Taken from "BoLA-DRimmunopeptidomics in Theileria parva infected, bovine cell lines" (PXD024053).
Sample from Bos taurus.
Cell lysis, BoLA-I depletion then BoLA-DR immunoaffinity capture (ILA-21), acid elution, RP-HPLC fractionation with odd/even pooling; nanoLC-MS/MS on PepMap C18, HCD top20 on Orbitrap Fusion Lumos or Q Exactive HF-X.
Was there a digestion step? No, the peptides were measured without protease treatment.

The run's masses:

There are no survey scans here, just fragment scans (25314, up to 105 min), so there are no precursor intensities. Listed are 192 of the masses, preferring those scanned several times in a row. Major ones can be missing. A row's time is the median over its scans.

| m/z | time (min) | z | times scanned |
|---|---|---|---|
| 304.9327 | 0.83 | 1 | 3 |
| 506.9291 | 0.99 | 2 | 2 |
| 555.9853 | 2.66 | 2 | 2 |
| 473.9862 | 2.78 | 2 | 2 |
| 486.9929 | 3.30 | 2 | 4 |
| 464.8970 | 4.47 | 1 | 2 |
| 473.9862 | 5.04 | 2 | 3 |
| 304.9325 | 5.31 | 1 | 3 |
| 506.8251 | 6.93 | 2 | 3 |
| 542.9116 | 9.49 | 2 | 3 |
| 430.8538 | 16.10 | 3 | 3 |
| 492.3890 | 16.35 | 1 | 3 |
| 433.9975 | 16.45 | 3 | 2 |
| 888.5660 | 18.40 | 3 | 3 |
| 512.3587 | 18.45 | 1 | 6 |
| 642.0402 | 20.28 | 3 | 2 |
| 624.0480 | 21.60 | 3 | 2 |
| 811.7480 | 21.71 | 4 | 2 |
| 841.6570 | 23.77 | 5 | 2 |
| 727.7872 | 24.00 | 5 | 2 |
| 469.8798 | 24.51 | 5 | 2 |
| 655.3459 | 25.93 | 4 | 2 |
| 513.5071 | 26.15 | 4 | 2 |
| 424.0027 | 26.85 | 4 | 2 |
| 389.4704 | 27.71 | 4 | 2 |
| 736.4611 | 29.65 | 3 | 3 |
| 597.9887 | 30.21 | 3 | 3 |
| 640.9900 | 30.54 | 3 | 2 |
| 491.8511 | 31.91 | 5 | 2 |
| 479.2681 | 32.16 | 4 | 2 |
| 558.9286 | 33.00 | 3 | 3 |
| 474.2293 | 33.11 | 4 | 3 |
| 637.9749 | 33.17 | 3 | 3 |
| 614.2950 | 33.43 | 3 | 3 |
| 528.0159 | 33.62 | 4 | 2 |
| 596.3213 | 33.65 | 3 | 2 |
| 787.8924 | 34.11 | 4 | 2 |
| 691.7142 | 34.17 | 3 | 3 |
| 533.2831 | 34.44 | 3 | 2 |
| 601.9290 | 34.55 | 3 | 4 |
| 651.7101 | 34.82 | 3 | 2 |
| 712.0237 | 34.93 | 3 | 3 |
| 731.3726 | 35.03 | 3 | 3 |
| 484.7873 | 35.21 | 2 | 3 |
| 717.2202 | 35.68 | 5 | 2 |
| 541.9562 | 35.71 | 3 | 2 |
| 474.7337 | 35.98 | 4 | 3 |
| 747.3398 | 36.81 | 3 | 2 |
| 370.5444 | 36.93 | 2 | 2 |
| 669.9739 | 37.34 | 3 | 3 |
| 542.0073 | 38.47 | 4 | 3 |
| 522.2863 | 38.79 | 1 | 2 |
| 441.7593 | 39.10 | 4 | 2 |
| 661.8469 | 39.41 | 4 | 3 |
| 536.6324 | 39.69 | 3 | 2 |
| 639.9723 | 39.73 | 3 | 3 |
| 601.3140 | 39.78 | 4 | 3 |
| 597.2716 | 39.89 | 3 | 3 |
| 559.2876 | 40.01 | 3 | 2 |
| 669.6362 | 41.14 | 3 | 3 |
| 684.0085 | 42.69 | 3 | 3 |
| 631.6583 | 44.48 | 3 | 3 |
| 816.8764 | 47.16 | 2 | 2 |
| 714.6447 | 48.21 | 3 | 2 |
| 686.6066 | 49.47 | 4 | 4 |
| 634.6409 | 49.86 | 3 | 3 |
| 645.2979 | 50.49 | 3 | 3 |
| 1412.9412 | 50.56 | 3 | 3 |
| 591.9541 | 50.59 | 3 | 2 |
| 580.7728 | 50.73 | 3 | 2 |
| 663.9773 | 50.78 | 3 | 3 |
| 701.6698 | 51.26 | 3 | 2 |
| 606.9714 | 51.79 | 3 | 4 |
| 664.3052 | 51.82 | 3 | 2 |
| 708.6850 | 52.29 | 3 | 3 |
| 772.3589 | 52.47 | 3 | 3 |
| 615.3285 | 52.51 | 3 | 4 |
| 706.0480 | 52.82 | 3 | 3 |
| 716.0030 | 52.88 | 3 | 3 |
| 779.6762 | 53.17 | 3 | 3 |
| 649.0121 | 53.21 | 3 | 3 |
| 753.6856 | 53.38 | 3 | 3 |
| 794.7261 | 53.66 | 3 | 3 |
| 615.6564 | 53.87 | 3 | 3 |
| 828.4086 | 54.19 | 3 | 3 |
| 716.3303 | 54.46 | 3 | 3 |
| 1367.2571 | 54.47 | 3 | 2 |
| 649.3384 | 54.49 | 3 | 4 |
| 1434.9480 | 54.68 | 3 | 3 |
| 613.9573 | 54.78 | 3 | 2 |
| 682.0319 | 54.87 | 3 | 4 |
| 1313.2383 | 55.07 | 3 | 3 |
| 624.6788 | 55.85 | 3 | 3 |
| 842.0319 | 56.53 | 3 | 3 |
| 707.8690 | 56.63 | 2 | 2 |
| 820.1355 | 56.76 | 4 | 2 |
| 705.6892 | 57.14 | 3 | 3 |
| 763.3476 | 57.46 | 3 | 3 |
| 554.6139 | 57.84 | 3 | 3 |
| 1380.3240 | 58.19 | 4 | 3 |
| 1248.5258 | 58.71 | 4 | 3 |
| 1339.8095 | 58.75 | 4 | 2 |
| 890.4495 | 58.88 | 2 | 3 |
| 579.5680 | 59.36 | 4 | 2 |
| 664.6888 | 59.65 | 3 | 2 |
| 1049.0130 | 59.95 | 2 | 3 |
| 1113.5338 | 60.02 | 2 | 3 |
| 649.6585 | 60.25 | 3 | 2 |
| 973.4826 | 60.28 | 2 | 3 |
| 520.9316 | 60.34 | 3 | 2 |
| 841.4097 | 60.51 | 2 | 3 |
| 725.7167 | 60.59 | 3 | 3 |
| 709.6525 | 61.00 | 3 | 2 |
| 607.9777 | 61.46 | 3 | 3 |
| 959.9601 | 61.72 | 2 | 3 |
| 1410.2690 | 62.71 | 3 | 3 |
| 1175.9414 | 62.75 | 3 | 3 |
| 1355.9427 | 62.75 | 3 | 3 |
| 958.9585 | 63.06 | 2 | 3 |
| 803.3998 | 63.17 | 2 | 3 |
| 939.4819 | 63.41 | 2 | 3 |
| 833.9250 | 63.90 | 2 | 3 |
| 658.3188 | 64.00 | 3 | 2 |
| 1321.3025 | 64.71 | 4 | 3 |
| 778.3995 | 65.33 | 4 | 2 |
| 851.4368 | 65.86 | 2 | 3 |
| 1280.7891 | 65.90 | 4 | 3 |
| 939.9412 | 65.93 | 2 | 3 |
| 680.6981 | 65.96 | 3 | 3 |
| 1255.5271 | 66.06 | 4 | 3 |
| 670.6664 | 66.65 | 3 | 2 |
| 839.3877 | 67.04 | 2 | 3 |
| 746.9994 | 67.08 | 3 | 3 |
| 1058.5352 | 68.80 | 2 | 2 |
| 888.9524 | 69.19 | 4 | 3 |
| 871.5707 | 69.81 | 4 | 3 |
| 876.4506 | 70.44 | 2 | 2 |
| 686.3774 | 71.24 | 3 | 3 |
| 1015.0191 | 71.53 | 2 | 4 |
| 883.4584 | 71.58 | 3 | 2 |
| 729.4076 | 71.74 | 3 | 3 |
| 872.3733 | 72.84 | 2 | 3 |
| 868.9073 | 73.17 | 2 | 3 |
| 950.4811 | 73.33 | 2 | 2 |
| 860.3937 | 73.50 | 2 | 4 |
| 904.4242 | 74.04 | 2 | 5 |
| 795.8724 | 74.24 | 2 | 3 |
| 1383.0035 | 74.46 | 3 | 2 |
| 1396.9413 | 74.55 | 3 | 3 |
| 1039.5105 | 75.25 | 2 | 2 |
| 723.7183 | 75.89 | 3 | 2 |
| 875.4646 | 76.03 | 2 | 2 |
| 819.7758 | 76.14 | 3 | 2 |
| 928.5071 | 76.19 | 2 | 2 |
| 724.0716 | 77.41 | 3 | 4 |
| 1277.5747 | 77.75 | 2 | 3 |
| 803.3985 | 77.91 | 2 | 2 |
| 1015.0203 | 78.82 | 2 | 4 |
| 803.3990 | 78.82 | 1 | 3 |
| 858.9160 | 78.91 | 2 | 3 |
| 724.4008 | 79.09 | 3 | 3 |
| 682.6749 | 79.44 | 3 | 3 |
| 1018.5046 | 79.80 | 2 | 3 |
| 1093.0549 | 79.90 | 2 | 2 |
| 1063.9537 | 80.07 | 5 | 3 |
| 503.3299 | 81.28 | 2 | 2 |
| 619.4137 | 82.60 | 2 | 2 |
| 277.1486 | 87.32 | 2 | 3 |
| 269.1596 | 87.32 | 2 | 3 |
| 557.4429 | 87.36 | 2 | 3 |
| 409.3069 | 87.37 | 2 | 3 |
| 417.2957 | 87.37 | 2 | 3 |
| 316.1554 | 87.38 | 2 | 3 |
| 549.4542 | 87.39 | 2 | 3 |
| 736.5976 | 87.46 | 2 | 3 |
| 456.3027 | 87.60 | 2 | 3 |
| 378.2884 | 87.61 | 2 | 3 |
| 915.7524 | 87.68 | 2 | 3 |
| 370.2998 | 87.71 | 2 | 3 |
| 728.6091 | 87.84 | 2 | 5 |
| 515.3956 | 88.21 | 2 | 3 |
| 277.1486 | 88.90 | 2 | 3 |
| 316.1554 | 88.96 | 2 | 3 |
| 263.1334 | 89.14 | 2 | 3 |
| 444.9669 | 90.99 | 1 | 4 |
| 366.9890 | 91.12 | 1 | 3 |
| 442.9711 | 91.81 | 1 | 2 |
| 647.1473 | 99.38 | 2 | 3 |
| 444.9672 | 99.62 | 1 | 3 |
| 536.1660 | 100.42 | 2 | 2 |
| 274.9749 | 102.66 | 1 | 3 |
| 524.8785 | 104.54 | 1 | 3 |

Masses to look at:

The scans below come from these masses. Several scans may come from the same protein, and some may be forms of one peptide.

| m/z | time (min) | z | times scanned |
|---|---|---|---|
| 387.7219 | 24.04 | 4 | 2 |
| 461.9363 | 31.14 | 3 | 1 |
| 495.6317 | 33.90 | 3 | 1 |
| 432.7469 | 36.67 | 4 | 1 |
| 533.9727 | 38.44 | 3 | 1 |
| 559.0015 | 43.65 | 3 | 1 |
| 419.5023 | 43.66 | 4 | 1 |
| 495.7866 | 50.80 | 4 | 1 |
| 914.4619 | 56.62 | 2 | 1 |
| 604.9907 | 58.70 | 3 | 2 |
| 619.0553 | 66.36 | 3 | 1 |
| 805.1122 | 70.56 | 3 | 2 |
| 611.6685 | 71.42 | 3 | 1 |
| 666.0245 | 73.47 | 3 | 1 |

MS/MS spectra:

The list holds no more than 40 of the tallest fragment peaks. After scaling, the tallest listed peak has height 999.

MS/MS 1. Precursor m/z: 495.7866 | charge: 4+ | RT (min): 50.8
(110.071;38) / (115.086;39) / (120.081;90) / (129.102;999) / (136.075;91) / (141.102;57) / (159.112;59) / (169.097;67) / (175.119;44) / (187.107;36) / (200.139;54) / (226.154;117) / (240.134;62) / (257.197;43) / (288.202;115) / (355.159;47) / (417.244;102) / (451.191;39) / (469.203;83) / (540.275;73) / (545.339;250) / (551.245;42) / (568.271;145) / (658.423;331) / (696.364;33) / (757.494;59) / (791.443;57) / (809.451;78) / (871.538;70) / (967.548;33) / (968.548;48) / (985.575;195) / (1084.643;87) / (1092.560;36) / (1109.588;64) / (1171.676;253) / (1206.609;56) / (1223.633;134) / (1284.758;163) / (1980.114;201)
Fragment matches:
ion	m/z
y1+ +R	175.119
y2+ +I	288.202
y3+ +E	417.244
y4+ +K	545.339
y5+ +L	658.423
y6+ +V	757.494
y7+ +N	871.538
y8+ +N	985.575
y9+ +V	1084.643
y10+ +S	1171.676
y11+ +L	1284.758
b3+ +[Gln->pyro-Glu]-QDK	355.159
b4+ +N	469.203
b5+ +V	568.271
b6+ +K	696.364
b7+ +L	809.451
b10+ +SVN	1109.588
b11+ +N	1223.633
y8-NH3+	968.548
b4-H2O+	451.191
b5-NH3+	551.245
b7-H2O+	791.443
b10-NH3+	1092.560
b11-NH3+	1206.609
a5+	540.275
precursor+	1980.114
internal SV-CO	159.112
internal SV-H2O	169.097
internal SV	187.107
First choice: [Gln->pyro-Glu]-QDKNVKLSVNNVLKEIR
Probability correct: 99%
Also possible: -

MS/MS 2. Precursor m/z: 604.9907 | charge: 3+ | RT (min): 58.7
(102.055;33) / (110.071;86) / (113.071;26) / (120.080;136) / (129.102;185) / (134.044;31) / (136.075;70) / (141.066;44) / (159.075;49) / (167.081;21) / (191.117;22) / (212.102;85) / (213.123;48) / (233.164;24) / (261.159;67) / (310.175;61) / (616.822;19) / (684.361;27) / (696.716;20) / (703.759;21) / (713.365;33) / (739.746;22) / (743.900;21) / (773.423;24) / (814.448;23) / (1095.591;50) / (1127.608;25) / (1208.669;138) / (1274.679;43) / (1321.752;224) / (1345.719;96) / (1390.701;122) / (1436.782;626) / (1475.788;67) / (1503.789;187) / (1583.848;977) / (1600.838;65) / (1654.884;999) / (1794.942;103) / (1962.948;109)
Fragment matches:
ion	m/z
y2+ +PP	213.123
y3+ +P	310.175
y10+	1095.591
y11+ +L	1208.669
y12+ +I	1321.752
y13+ +D	1436.782
y14+ +F	1583.848
y15+ +A	1654.884
b2+ +GT	159.075
b13+	1390.701
b14+ +I	1503.789
b15+ +P	1600.838
b2-H2O+	141.066
b3-H2O+	212.102
a14+	1475.788
Imm-E	102.055
Imm-F	120.080
First choice: GTAFDILRGESSRIPPP
Probability correct: 99%
Also possible: -

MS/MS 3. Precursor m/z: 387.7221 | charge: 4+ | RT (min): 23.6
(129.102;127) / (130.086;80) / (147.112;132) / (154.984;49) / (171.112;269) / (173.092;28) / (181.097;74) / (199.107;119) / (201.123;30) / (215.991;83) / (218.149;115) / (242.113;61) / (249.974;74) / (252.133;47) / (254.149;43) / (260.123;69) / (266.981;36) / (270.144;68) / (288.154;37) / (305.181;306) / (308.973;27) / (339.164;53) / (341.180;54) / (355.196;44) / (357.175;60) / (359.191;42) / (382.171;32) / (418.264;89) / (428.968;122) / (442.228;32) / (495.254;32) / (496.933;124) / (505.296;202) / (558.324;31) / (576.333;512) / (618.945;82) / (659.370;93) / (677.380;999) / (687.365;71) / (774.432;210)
Fragment matches:
ion	m/z
y2+ +GP	173.092
y13++	677.380
b3+ +PPG	252.133
b6+ +ARP	576.333
y4-H2O+	355.196
b6-H2O+	558.324
precursor++	774.432
First choice: PPGARPLKSRDSLGP
Probability correct: 90%
Also possible: -

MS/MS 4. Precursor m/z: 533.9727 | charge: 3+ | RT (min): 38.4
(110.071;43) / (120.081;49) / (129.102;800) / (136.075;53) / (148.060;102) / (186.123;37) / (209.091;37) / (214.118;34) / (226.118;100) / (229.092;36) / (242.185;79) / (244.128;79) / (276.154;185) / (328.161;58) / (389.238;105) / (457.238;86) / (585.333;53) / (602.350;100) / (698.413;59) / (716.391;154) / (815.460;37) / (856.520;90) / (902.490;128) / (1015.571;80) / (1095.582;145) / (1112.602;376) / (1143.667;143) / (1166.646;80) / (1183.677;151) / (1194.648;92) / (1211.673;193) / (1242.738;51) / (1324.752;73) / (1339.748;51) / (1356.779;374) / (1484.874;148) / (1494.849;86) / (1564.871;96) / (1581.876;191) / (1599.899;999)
Fragment matches:
ion	m/z
y1+ +E	148.060
y2+ +K	276.154
y3+ +L	389.238
y5+ +NV	602.350
y6+ +N	716.391
y7+ +V	815.460
y8+ +S	902.490
y9+ +L	1015.571
y10+ +K	1143.667
y11+ +V	1242.738
y12+ +N	1356.779
y13+ +K	1484.874
b2+ +DK	244.128
b4+ +NV	457.238
b5+ +K	585.333
b6+ +L	698.413
b10+	1112.602
b11+ +V	1211.673
b12+ +L	1324.752
y12-NH3+	1339.748
b2-H2O+	226.118
b10-NH3+	1095.582
b11-NH3+	1194.648
a11+	1183.677
precursor+	1599.899
internal NV-CO	186.123
internal NV	214.118
internal NN	229.092
internal KL	242.185
internal VNN	328.161
First choice: DKNVKLSVNNVLKE
Probability correct: 99%
Also possible: -

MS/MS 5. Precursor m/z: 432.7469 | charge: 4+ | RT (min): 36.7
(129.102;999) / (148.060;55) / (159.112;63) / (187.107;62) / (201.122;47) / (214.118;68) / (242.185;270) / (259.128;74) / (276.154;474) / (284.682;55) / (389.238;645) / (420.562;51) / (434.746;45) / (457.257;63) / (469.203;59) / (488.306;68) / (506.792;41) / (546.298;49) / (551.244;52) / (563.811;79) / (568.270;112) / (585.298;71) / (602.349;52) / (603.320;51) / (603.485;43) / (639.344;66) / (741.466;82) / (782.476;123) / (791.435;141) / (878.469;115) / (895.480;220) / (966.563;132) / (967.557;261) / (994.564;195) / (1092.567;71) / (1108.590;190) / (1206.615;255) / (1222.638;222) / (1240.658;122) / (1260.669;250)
Against scan 4, this peptide measures about 128.06 Da heavier. Recurring here: scan 4's y1+, y2+, y3+ and y5+. Moved by the same mass: scan 4's b4+ to 585.298 (b5+ here), b10+ to 1240.658 (b11+ here).
Fragment matches:
ion	m/z
y1+ +E	148.060
y2+ +K	276.154
y3+ +L	389.238
y4+ +V	488.306
y5+ +N	602.349
b5+	585.298
b8++ +KLS	457.257
b9++ +V	506.792
b10++ +N	563.811
b11+ +N	1240.658
y2-NH3+	259.128
b4-NH3+	469.203
b5-NH3+	568.270
b9-H2O+	994.564
b11-H2O+	1222.638
internal SV-CO	159.112
internal SV	187.107
internal LS	201.122
internal NV	214.118
internal KL	242.185
First choice: QDKNVKLSVNNVLKE
Probability correct: 99%
Also possible: -

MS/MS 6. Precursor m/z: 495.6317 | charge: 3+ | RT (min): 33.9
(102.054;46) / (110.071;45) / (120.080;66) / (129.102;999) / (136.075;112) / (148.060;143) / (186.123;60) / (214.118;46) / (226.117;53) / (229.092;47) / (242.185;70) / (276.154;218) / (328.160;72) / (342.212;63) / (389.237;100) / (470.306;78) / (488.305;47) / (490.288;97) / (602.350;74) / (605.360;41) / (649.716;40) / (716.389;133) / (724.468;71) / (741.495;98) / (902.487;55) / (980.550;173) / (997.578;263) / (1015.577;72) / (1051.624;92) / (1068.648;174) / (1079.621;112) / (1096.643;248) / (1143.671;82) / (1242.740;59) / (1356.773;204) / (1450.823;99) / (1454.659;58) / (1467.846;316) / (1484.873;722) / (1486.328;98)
Relative to scan 4, this peptide measures about 115.02 Da lighter. The peaks in common include scan 4's y3+, y5+, y6+, y8+, y9+, y10+, y11+ and y12+. Shifted by that mass: scan 4's b4+ to 342.212 (b3+ here), b5+ to 470.306 (b4+ here), b10+ to 997.578 (b9+ here), b11+ to 1096.643 (b10+ here).
Fragment matches:
ion	m/z
y1+ +E	148.060
y2+ +K	276.154
y3+ +L	389.237
y4+ +V	488.305
y5+ +N	602.350
y6+ +N	716.389
y8+ +SV	902.487
y9+ +L	1015.577
y10+ +K	1143.671
y11+ +V	1242.740
y12+ +N	1356.773
b3+ +KNV	342.212
b4+ +K	470.306
b9+	997.578
b10+ +V	1096.643
b11++ +L	605.360
b2-NH3+	226.117
b9-NH3+	980.550
b9-H2O++	490.288
b10-NH3+	1079.621
a10+	1068.648
precursor+	1484.873
internal NV-CO	186.123
internal NV	214.118
internal NN	229.092
internal KL	242.185
internal VNN	328.160
Imm-E	102.054
First choice: KNVKLSVNNVLKE
Probability correct: 99%
Also possible: -

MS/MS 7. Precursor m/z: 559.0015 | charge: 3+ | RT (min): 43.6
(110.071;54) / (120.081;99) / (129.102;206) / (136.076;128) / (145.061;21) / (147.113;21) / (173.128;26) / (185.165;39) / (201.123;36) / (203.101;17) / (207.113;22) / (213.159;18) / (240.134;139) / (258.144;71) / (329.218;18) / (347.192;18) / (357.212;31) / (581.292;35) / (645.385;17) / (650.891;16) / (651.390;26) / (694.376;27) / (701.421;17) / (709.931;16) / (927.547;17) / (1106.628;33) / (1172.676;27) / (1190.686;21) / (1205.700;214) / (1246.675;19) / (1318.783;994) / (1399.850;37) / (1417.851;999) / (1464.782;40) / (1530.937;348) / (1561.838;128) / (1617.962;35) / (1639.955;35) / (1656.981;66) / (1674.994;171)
Fragment matches:
ion	m/z
y1+ +K	147.113
y3+ +AE	347.192
y5+ +SF	581.292
y6+ +I	694.376
y10+	1106.628
y11+ +V	1205.700
y12+ +I	1318.783
y13+ +V	1417.851
y14+ +L	1530.937
y15+ +S	1617.962
b2+ +GS	145.061
b3+ +L	258.144
b4+ +V	357.212
b14+	1399.850
y1-H2O+	129.102
y12-H2O++	650.891
b3-H2O+	240.134
a4+	329.218
precursor+	1674.994
internal SL-CO	173.128
internal LV-CO	185.165
internal SL	201.123
internal LV	213.159
Imm-F	120.081
First choice: GSLVIVRAGKISFAEK
Probability correct: 99%
Also possible: -

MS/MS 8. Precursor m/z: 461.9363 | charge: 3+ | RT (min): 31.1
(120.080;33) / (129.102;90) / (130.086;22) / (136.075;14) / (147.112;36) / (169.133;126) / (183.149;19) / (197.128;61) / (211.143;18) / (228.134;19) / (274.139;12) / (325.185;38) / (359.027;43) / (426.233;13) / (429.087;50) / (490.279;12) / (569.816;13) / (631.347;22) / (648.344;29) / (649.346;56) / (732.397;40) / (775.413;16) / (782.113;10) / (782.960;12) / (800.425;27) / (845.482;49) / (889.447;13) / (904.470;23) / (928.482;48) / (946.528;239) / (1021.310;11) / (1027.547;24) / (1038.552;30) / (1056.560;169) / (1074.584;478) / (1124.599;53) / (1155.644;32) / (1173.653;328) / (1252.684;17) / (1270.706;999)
Fragment matches:
ion	m/z
y1+ +K	147.112
y6+	631.347
y7+ +T	732.397
y8+ +I	845.482
y9+ +T	946.528
y10+ +Q	1074.584
y11+ +V	1173.653
y12+ +P	1270.706
b2+ +IP	211.143
y1-H2O+	129.102
y1-NH3+	130.086
y11-H2O+	1155.644
y12-H2O+	1252.684
a2+	183.149
internal PV-CO	169.133
internal PV	197.128
internal VQ	228.134
internal PVQ	325.185
internal PVQT	426.233
First choice: IPVQTITRAGAEK
Probability correct: 99%
Also possible: -

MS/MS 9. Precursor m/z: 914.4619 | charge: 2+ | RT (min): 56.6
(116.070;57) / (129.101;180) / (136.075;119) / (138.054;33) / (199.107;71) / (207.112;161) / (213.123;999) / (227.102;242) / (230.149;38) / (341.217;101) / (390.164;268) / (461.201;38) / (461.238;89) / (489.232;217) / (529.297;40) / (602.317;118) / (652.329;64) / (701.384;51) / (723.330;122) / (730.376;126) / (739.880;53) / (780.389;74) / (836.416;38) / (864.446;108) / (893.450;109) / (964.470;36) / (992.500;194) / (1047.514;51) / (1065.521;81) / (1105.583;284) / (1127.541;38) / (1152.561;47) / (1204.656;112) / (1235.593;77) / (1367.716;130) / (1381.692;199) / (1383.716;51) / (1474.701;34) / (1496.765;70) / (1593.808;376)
Fragment matches:
ion	m/z
y1+ +P	116.070
y2+ +P	213.123
y3+ +K	341.217
y5+ +ST	529.297
y7+ +TA	701.384
y8+ +Y	864.446
y9+ +Q	992.500
y10+ +I	1105.583
y11+ +V	1204.656
y12+ +Y	1367.716
y13+ +E	1496.765
y14+ +P	1593.808
b4+	461.201
b6+ +YV	723.330
b7+ +I	836.416
b8+ +Q	964.470
b9+ +Y	1127.541
y13-H2O++	739.880
a2+	207.112
internal PE-CO	199.107
internal PE	227.102
internal TK	230.149
internal YPE	390.164
internal PEYV	489.232
internal PEYVI	602.317
internal PEYVIQ	730.376
Imm-Y	136.075
First choice: AYPEYVIQYTASTKPP
Probability correct: 99%
Also possible: -

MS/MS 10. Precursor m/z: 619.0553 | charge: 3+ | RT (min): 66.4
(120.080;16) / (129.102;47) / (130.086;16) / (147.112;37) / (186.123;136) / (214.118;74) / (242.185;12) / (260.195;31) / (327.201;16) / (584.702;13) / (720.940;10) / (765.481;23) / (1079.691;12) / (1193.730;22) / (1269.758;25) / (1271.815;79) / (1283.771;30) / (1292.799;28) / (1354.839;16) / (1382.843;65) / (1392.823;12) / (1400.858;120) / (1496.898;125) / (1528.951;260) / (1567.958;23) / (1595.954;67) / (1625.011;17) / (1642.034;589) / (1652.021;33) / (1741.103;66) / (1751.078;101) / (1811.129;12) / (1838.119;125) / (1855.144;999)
Fragment matches:
ion	m/z
y1+ +K	147.112
y2+ +I	260.195
y11+	1271.815
y12+ +E	1400.858
y13+ +K	1528.951
y14+ +L	1642.034
y15+ +V	1741.103
b2+ +NV	214.118
b3+ +L	327.201
b9+	1079.691
b10+ +N	1193.730
b11+ +V	1292.799
b13+ +FG	1496.898
b14+ +V	1595.954
y1-H2O+	129.102
y1-NH3+	130.086
y2-H2O+	242.185
y12-H2O+	1382.843
y14-NH3+	1625.011
a2+	186.123
a14+	1567.958
precursor+	1855.144
Imm-F	120.080
First choice: NVLKEIRILNVFGVIK
Probability correct: 99%
Also possible: -

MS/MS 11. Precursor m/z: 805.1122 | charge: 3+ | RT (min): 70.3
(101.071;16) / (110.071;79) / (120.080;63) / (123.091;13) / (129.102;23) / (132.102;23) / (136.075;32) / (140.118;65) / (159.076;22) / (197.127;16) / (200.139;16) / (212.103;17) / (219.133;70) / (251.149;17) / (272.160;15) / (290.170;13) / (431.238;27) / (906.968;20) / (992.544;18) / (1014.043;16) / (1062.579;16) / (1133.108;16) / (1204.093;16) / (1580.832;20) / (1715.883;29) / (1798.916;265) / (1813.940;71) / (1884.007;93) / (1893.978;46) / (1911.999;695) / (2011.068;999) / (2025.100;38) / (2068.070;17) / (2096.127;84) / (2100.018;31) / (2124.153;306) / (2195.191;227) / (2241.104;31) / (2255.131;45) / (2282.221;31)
Fragment matches:
ion	m/z
y1+ +L	132.102
y2+ +S	219.133
y3+ +A	290.170
b2+ +VP	197.127
b4+ +PH	431.238
b16+	1798.916
b17+ +L	1911.999
b18+ +V	2011.068
b19+ +I	2124.153
b19++	1062.579
b20+ +A	2195.191
b21+ +S	2282.221
y3-H2O+	272.160
b17-H2O+	1893.978
b21-NH3++	1133.108
a17+	1884.007
internal AS	159.076
internal PN	212.103
Imm-Q	101.071
Imm-H	110.071
Imm-F	120.080
First choice: VPPHPQDLEFTRLPNGLVIASL
Probability correct: 90%
Also possible: -

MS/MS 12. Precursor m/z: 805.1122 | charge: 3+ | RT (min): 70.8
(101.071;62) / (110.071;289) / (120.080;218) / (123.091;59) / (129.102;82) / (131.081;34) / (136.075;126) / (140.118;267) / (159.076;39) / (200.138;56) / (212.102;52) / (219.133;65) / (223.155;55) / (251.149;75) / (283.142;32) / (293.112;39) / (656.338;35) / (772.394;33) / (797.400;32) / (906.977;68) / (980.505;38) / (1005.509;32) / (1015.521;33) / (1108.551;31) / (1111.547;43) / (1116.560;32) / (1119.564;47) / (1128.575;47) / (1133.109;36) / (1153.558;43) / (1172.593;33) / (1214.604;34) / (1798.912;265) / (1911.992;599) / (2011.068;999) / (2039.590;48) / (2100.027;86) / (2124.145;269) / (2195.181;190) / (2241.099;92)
Same precursor as scan 11. The peaks in common include scan 11's b16+, b17+, b18+, b19+, b20+ and y2+.
Fragment matches:
ion	m/z
y2+ +SL	219.133
b16+	1798.912
b17+ +L	1911.992
b18+ +V	2011.068
b19+ +I	2124.145
b20+ +A	2195.181
internal AS-CO	131.081
internal AS	159.076
internal PN	212.102
Imm-Q	101.071
Imm-H	110.071
Imm-F	120.080
First choice: VPPHPQDLEFTRLPNGLVIASL
Probability correct: 60%
Also possible: anything else [40%]

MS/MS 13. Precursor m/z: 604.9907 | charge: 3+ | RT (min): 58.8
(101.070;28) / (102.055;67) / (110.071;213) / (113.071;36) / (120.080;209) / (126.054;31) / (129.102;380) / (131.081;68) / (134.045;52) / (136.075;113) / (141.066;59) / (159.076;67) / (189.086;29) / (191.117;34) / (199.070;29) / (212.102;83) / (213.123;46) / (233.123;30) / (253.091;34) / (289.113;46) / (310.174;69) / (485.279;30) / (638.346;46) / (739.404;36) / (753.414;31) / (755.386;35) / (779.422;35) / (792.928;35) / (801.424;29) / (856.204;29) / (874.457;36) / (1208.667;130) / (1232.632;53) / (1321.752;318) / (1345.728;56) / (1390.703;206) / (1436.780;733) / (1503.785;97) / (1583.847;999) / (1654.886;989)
Same precursor as scan 2 and at about the same time. Recurring here: scan 2's b14+, y2+, y3+, y11+, y12+, y13+, y14+ and y15+.
Fragment matches:
ion	m/z
y2+ +PP	213.123
y3+ +P	310.174
y11+	1208.667
y12+ +I	1321.752
y13+ +D	1436.780
y14+ +F	1583.847
y15+ +A	1654.886
b2+ +GT	159.076
b13+	1390.703
b14+ +I	1503.785
b2-H2O+	141.066
b3-H2O+	212.102
a2+	131.081
Imm-E	102.055
Imm-F	120.080
First choice: GTAFDILRGESSRIPPP
Probability correct: 99%
Also possible: -

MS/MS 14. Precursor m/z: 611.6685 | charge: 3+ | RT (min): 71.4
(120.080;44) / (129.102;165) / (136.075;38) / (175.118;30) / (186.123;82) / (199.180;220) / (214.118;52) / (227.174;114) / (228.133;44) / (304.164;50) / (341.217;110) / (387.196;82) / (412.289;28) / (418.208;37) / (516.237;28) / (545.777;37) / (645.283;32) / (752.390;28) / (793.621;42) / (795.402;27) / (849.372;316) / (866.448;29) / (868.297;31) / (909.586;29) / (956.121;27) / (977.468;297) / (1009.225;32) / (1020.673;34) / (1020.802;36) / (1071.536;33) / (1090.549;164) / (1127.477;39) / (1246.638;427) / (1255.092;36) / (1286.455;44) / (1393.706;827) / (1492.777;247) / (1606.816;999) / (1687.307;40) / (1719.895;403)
Fragment matches:
ion	m/z
y1+ +R	175.118
y3+ +PD	387.196
y4+ +E	516.237
y5+ +E	645.283
y7+ +GF	849.372
y8+ +K	977.468
y9+ +I	1090.549
y9++	545.777
y11+ +GV	1246.638
y12+ +F	1393.706
y13+ +V	1492.777
y14+ +N	1606.816
y15+ +L	1719.895
b2+ +IL	227.174
b3+ +N	341.217
y14-NH3++	795.402
a2+	199.180
internal KG	186.123
internal NV	214.118
internal LN	228.133
internal VFG	304.164
internal NVFG	418.208
Imm-F	120.080
First choice: ILNVFGVIKGFEEPDR
Probability correct: 99%
Also possible: -

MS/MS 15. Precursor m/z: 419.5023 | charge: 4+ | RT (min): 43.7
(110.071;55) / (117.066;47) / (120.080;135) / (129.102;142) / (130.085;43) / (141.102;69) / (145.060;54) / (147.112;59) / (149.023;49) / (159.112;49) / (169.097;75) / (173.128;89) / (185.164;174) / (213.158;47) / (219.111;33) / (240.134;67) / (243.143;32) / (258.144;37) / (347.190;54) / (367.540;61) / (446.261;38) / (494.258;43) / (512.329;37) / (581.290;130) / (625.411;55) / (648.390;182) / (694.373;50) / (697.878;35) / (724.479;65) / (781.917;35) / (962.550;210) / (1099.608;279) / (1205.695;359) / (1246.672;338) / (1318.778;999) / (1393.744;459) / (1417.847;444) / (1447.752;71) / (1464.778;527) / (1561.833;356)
Same neutral mass as scan 7, in a different charge state and at about the same time. Recurring here: that scan's b3+, y1+, y3+, y5+, y6+, y11+, y12+ and y13+.
Fragment matches:
ion	m/z
y1+ +K	147.112
y3+ +AE	347.190
y4+ +F	494.258
y5+ +S	581.290
y6+ +I	694.373
y11+	1205.695
y12+ +I	1318.778
y13+ +V	1417.847
b2+ +GS	145.060
b3+ +L	258.144
y1-H2O+	129.102
y1-NH3+	130.085
b3-H2O+	240.134
a2+	117.066
internal LV-CO	185.164
internal LV	213.158
internal FA	219.111
Imm-F	120.080
First choice: GSLVIVRAGKISFAEK
Probability correct: 99%
Also possible: -

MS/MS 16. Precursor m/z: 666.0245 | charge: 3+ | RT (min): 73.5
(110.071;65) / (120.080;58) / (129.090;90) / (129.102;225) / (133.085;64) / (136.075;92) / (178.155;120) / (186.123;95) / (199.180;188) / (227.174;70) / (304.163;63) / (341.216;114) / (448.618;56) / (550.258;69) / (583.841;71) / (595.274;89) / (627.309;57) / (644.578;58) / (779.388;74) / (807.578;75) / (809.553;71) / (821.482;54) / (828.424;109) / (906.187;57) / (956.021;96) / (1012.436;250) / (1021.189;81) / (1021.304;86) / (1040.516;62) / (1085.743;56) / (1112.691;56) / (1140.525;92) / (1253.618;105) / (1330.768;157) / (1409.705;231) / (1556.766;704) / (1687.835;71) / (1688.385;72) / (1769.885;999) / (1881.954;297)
Compared with scan 14, this peptide measures about 163.07 Da heavier. The peaks in common include that scan's b2+ and b3+. Shifted by that mass, divided by the ion's charge: scan 14's y3+ to 550.258 (y4+ here), y7+ to 1012.436 (y8+ here), y8+ to 1140.525 (y9+ here), y9+ to 1253.618 (y10+ here), y9++ to 627.309 (y10++ here).
Fragment matches:
ion	m/z
y4+	550.258
y8+	1012.436
y9+ +K	1140.525
y10+ +I	1253.618
y10++	627.309
y12+ +GV	1409.705
y13+ +F	1556.766
y14++ +V	828.424
y15+ +N	1769.885
b2+ +IL	227.174
b3+ +N	341.216
a2+	199.180
internal KG	186.123
internal VFG	304.163
Imm-F	120.080
Imm-Y	136.075
First choice: ILNVFGVIKGFEEPDRY
Probability correct: 99%
Also possible: -

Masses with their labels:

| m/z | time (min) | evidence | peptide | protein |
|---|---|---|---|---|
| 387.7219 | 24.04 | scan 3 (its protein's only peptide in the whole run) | PPGARPLKSRDSLGP | ZNF366 (rests on one peptide) |
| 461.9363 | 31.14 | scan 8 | IPVQTITRAGAEK | TFRC |
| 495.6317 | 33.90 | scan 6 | KNVKLSVNNVLKE | TFRC |
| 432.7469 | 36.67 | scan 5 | QDKNVKLSVNNVLKE | TFRC |
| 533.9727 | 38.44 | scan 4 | DKNVKLSVNNVLKE | TFRC |
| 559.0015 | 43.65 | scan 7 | GSLVIVRAGKISFAEK | TFRC |
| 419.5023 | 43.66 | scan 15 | GSLVIVRAGKISFAEK | TFRC |
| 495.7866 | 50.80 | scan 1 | [Gln->pyro-Glu]-QDKNVKLSVNNVLKEIR | TFRC |
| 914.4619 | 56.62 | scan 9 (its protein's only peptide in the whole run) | AYPEYVIQYTASTKPP | PARP12 (rests on one peptide) |
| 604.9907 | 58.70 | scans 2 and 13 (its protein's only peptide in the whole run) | GTAFDILRGESSRIPPP | SRGN (rests on one peptide) |
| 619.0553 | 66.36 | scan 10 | NVLKEIRILNVFGVIK | TFRC |
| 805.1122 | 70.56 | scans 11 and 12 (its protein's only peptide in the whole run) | VPPHPQDLEFTRLPNGLVIASL | UQCRC2 (rests on one peptide) |
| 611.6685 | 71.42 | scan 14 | ILNVFGVIKGFEEPDR | TFRC |
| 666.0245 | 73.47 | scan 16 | ILNVFGVIKGFEEPDRY | TFRC |

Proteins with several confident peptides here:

- Scans 1, 4, 5, 6, 7, 8, 10, 14, 15 and 16: 9 peptides of Transferrin receptor protein 1 (TFRC, A0AAA9U1C1). These scans cover residues 298-313, 378-390 and 415-448 of its 806 residues.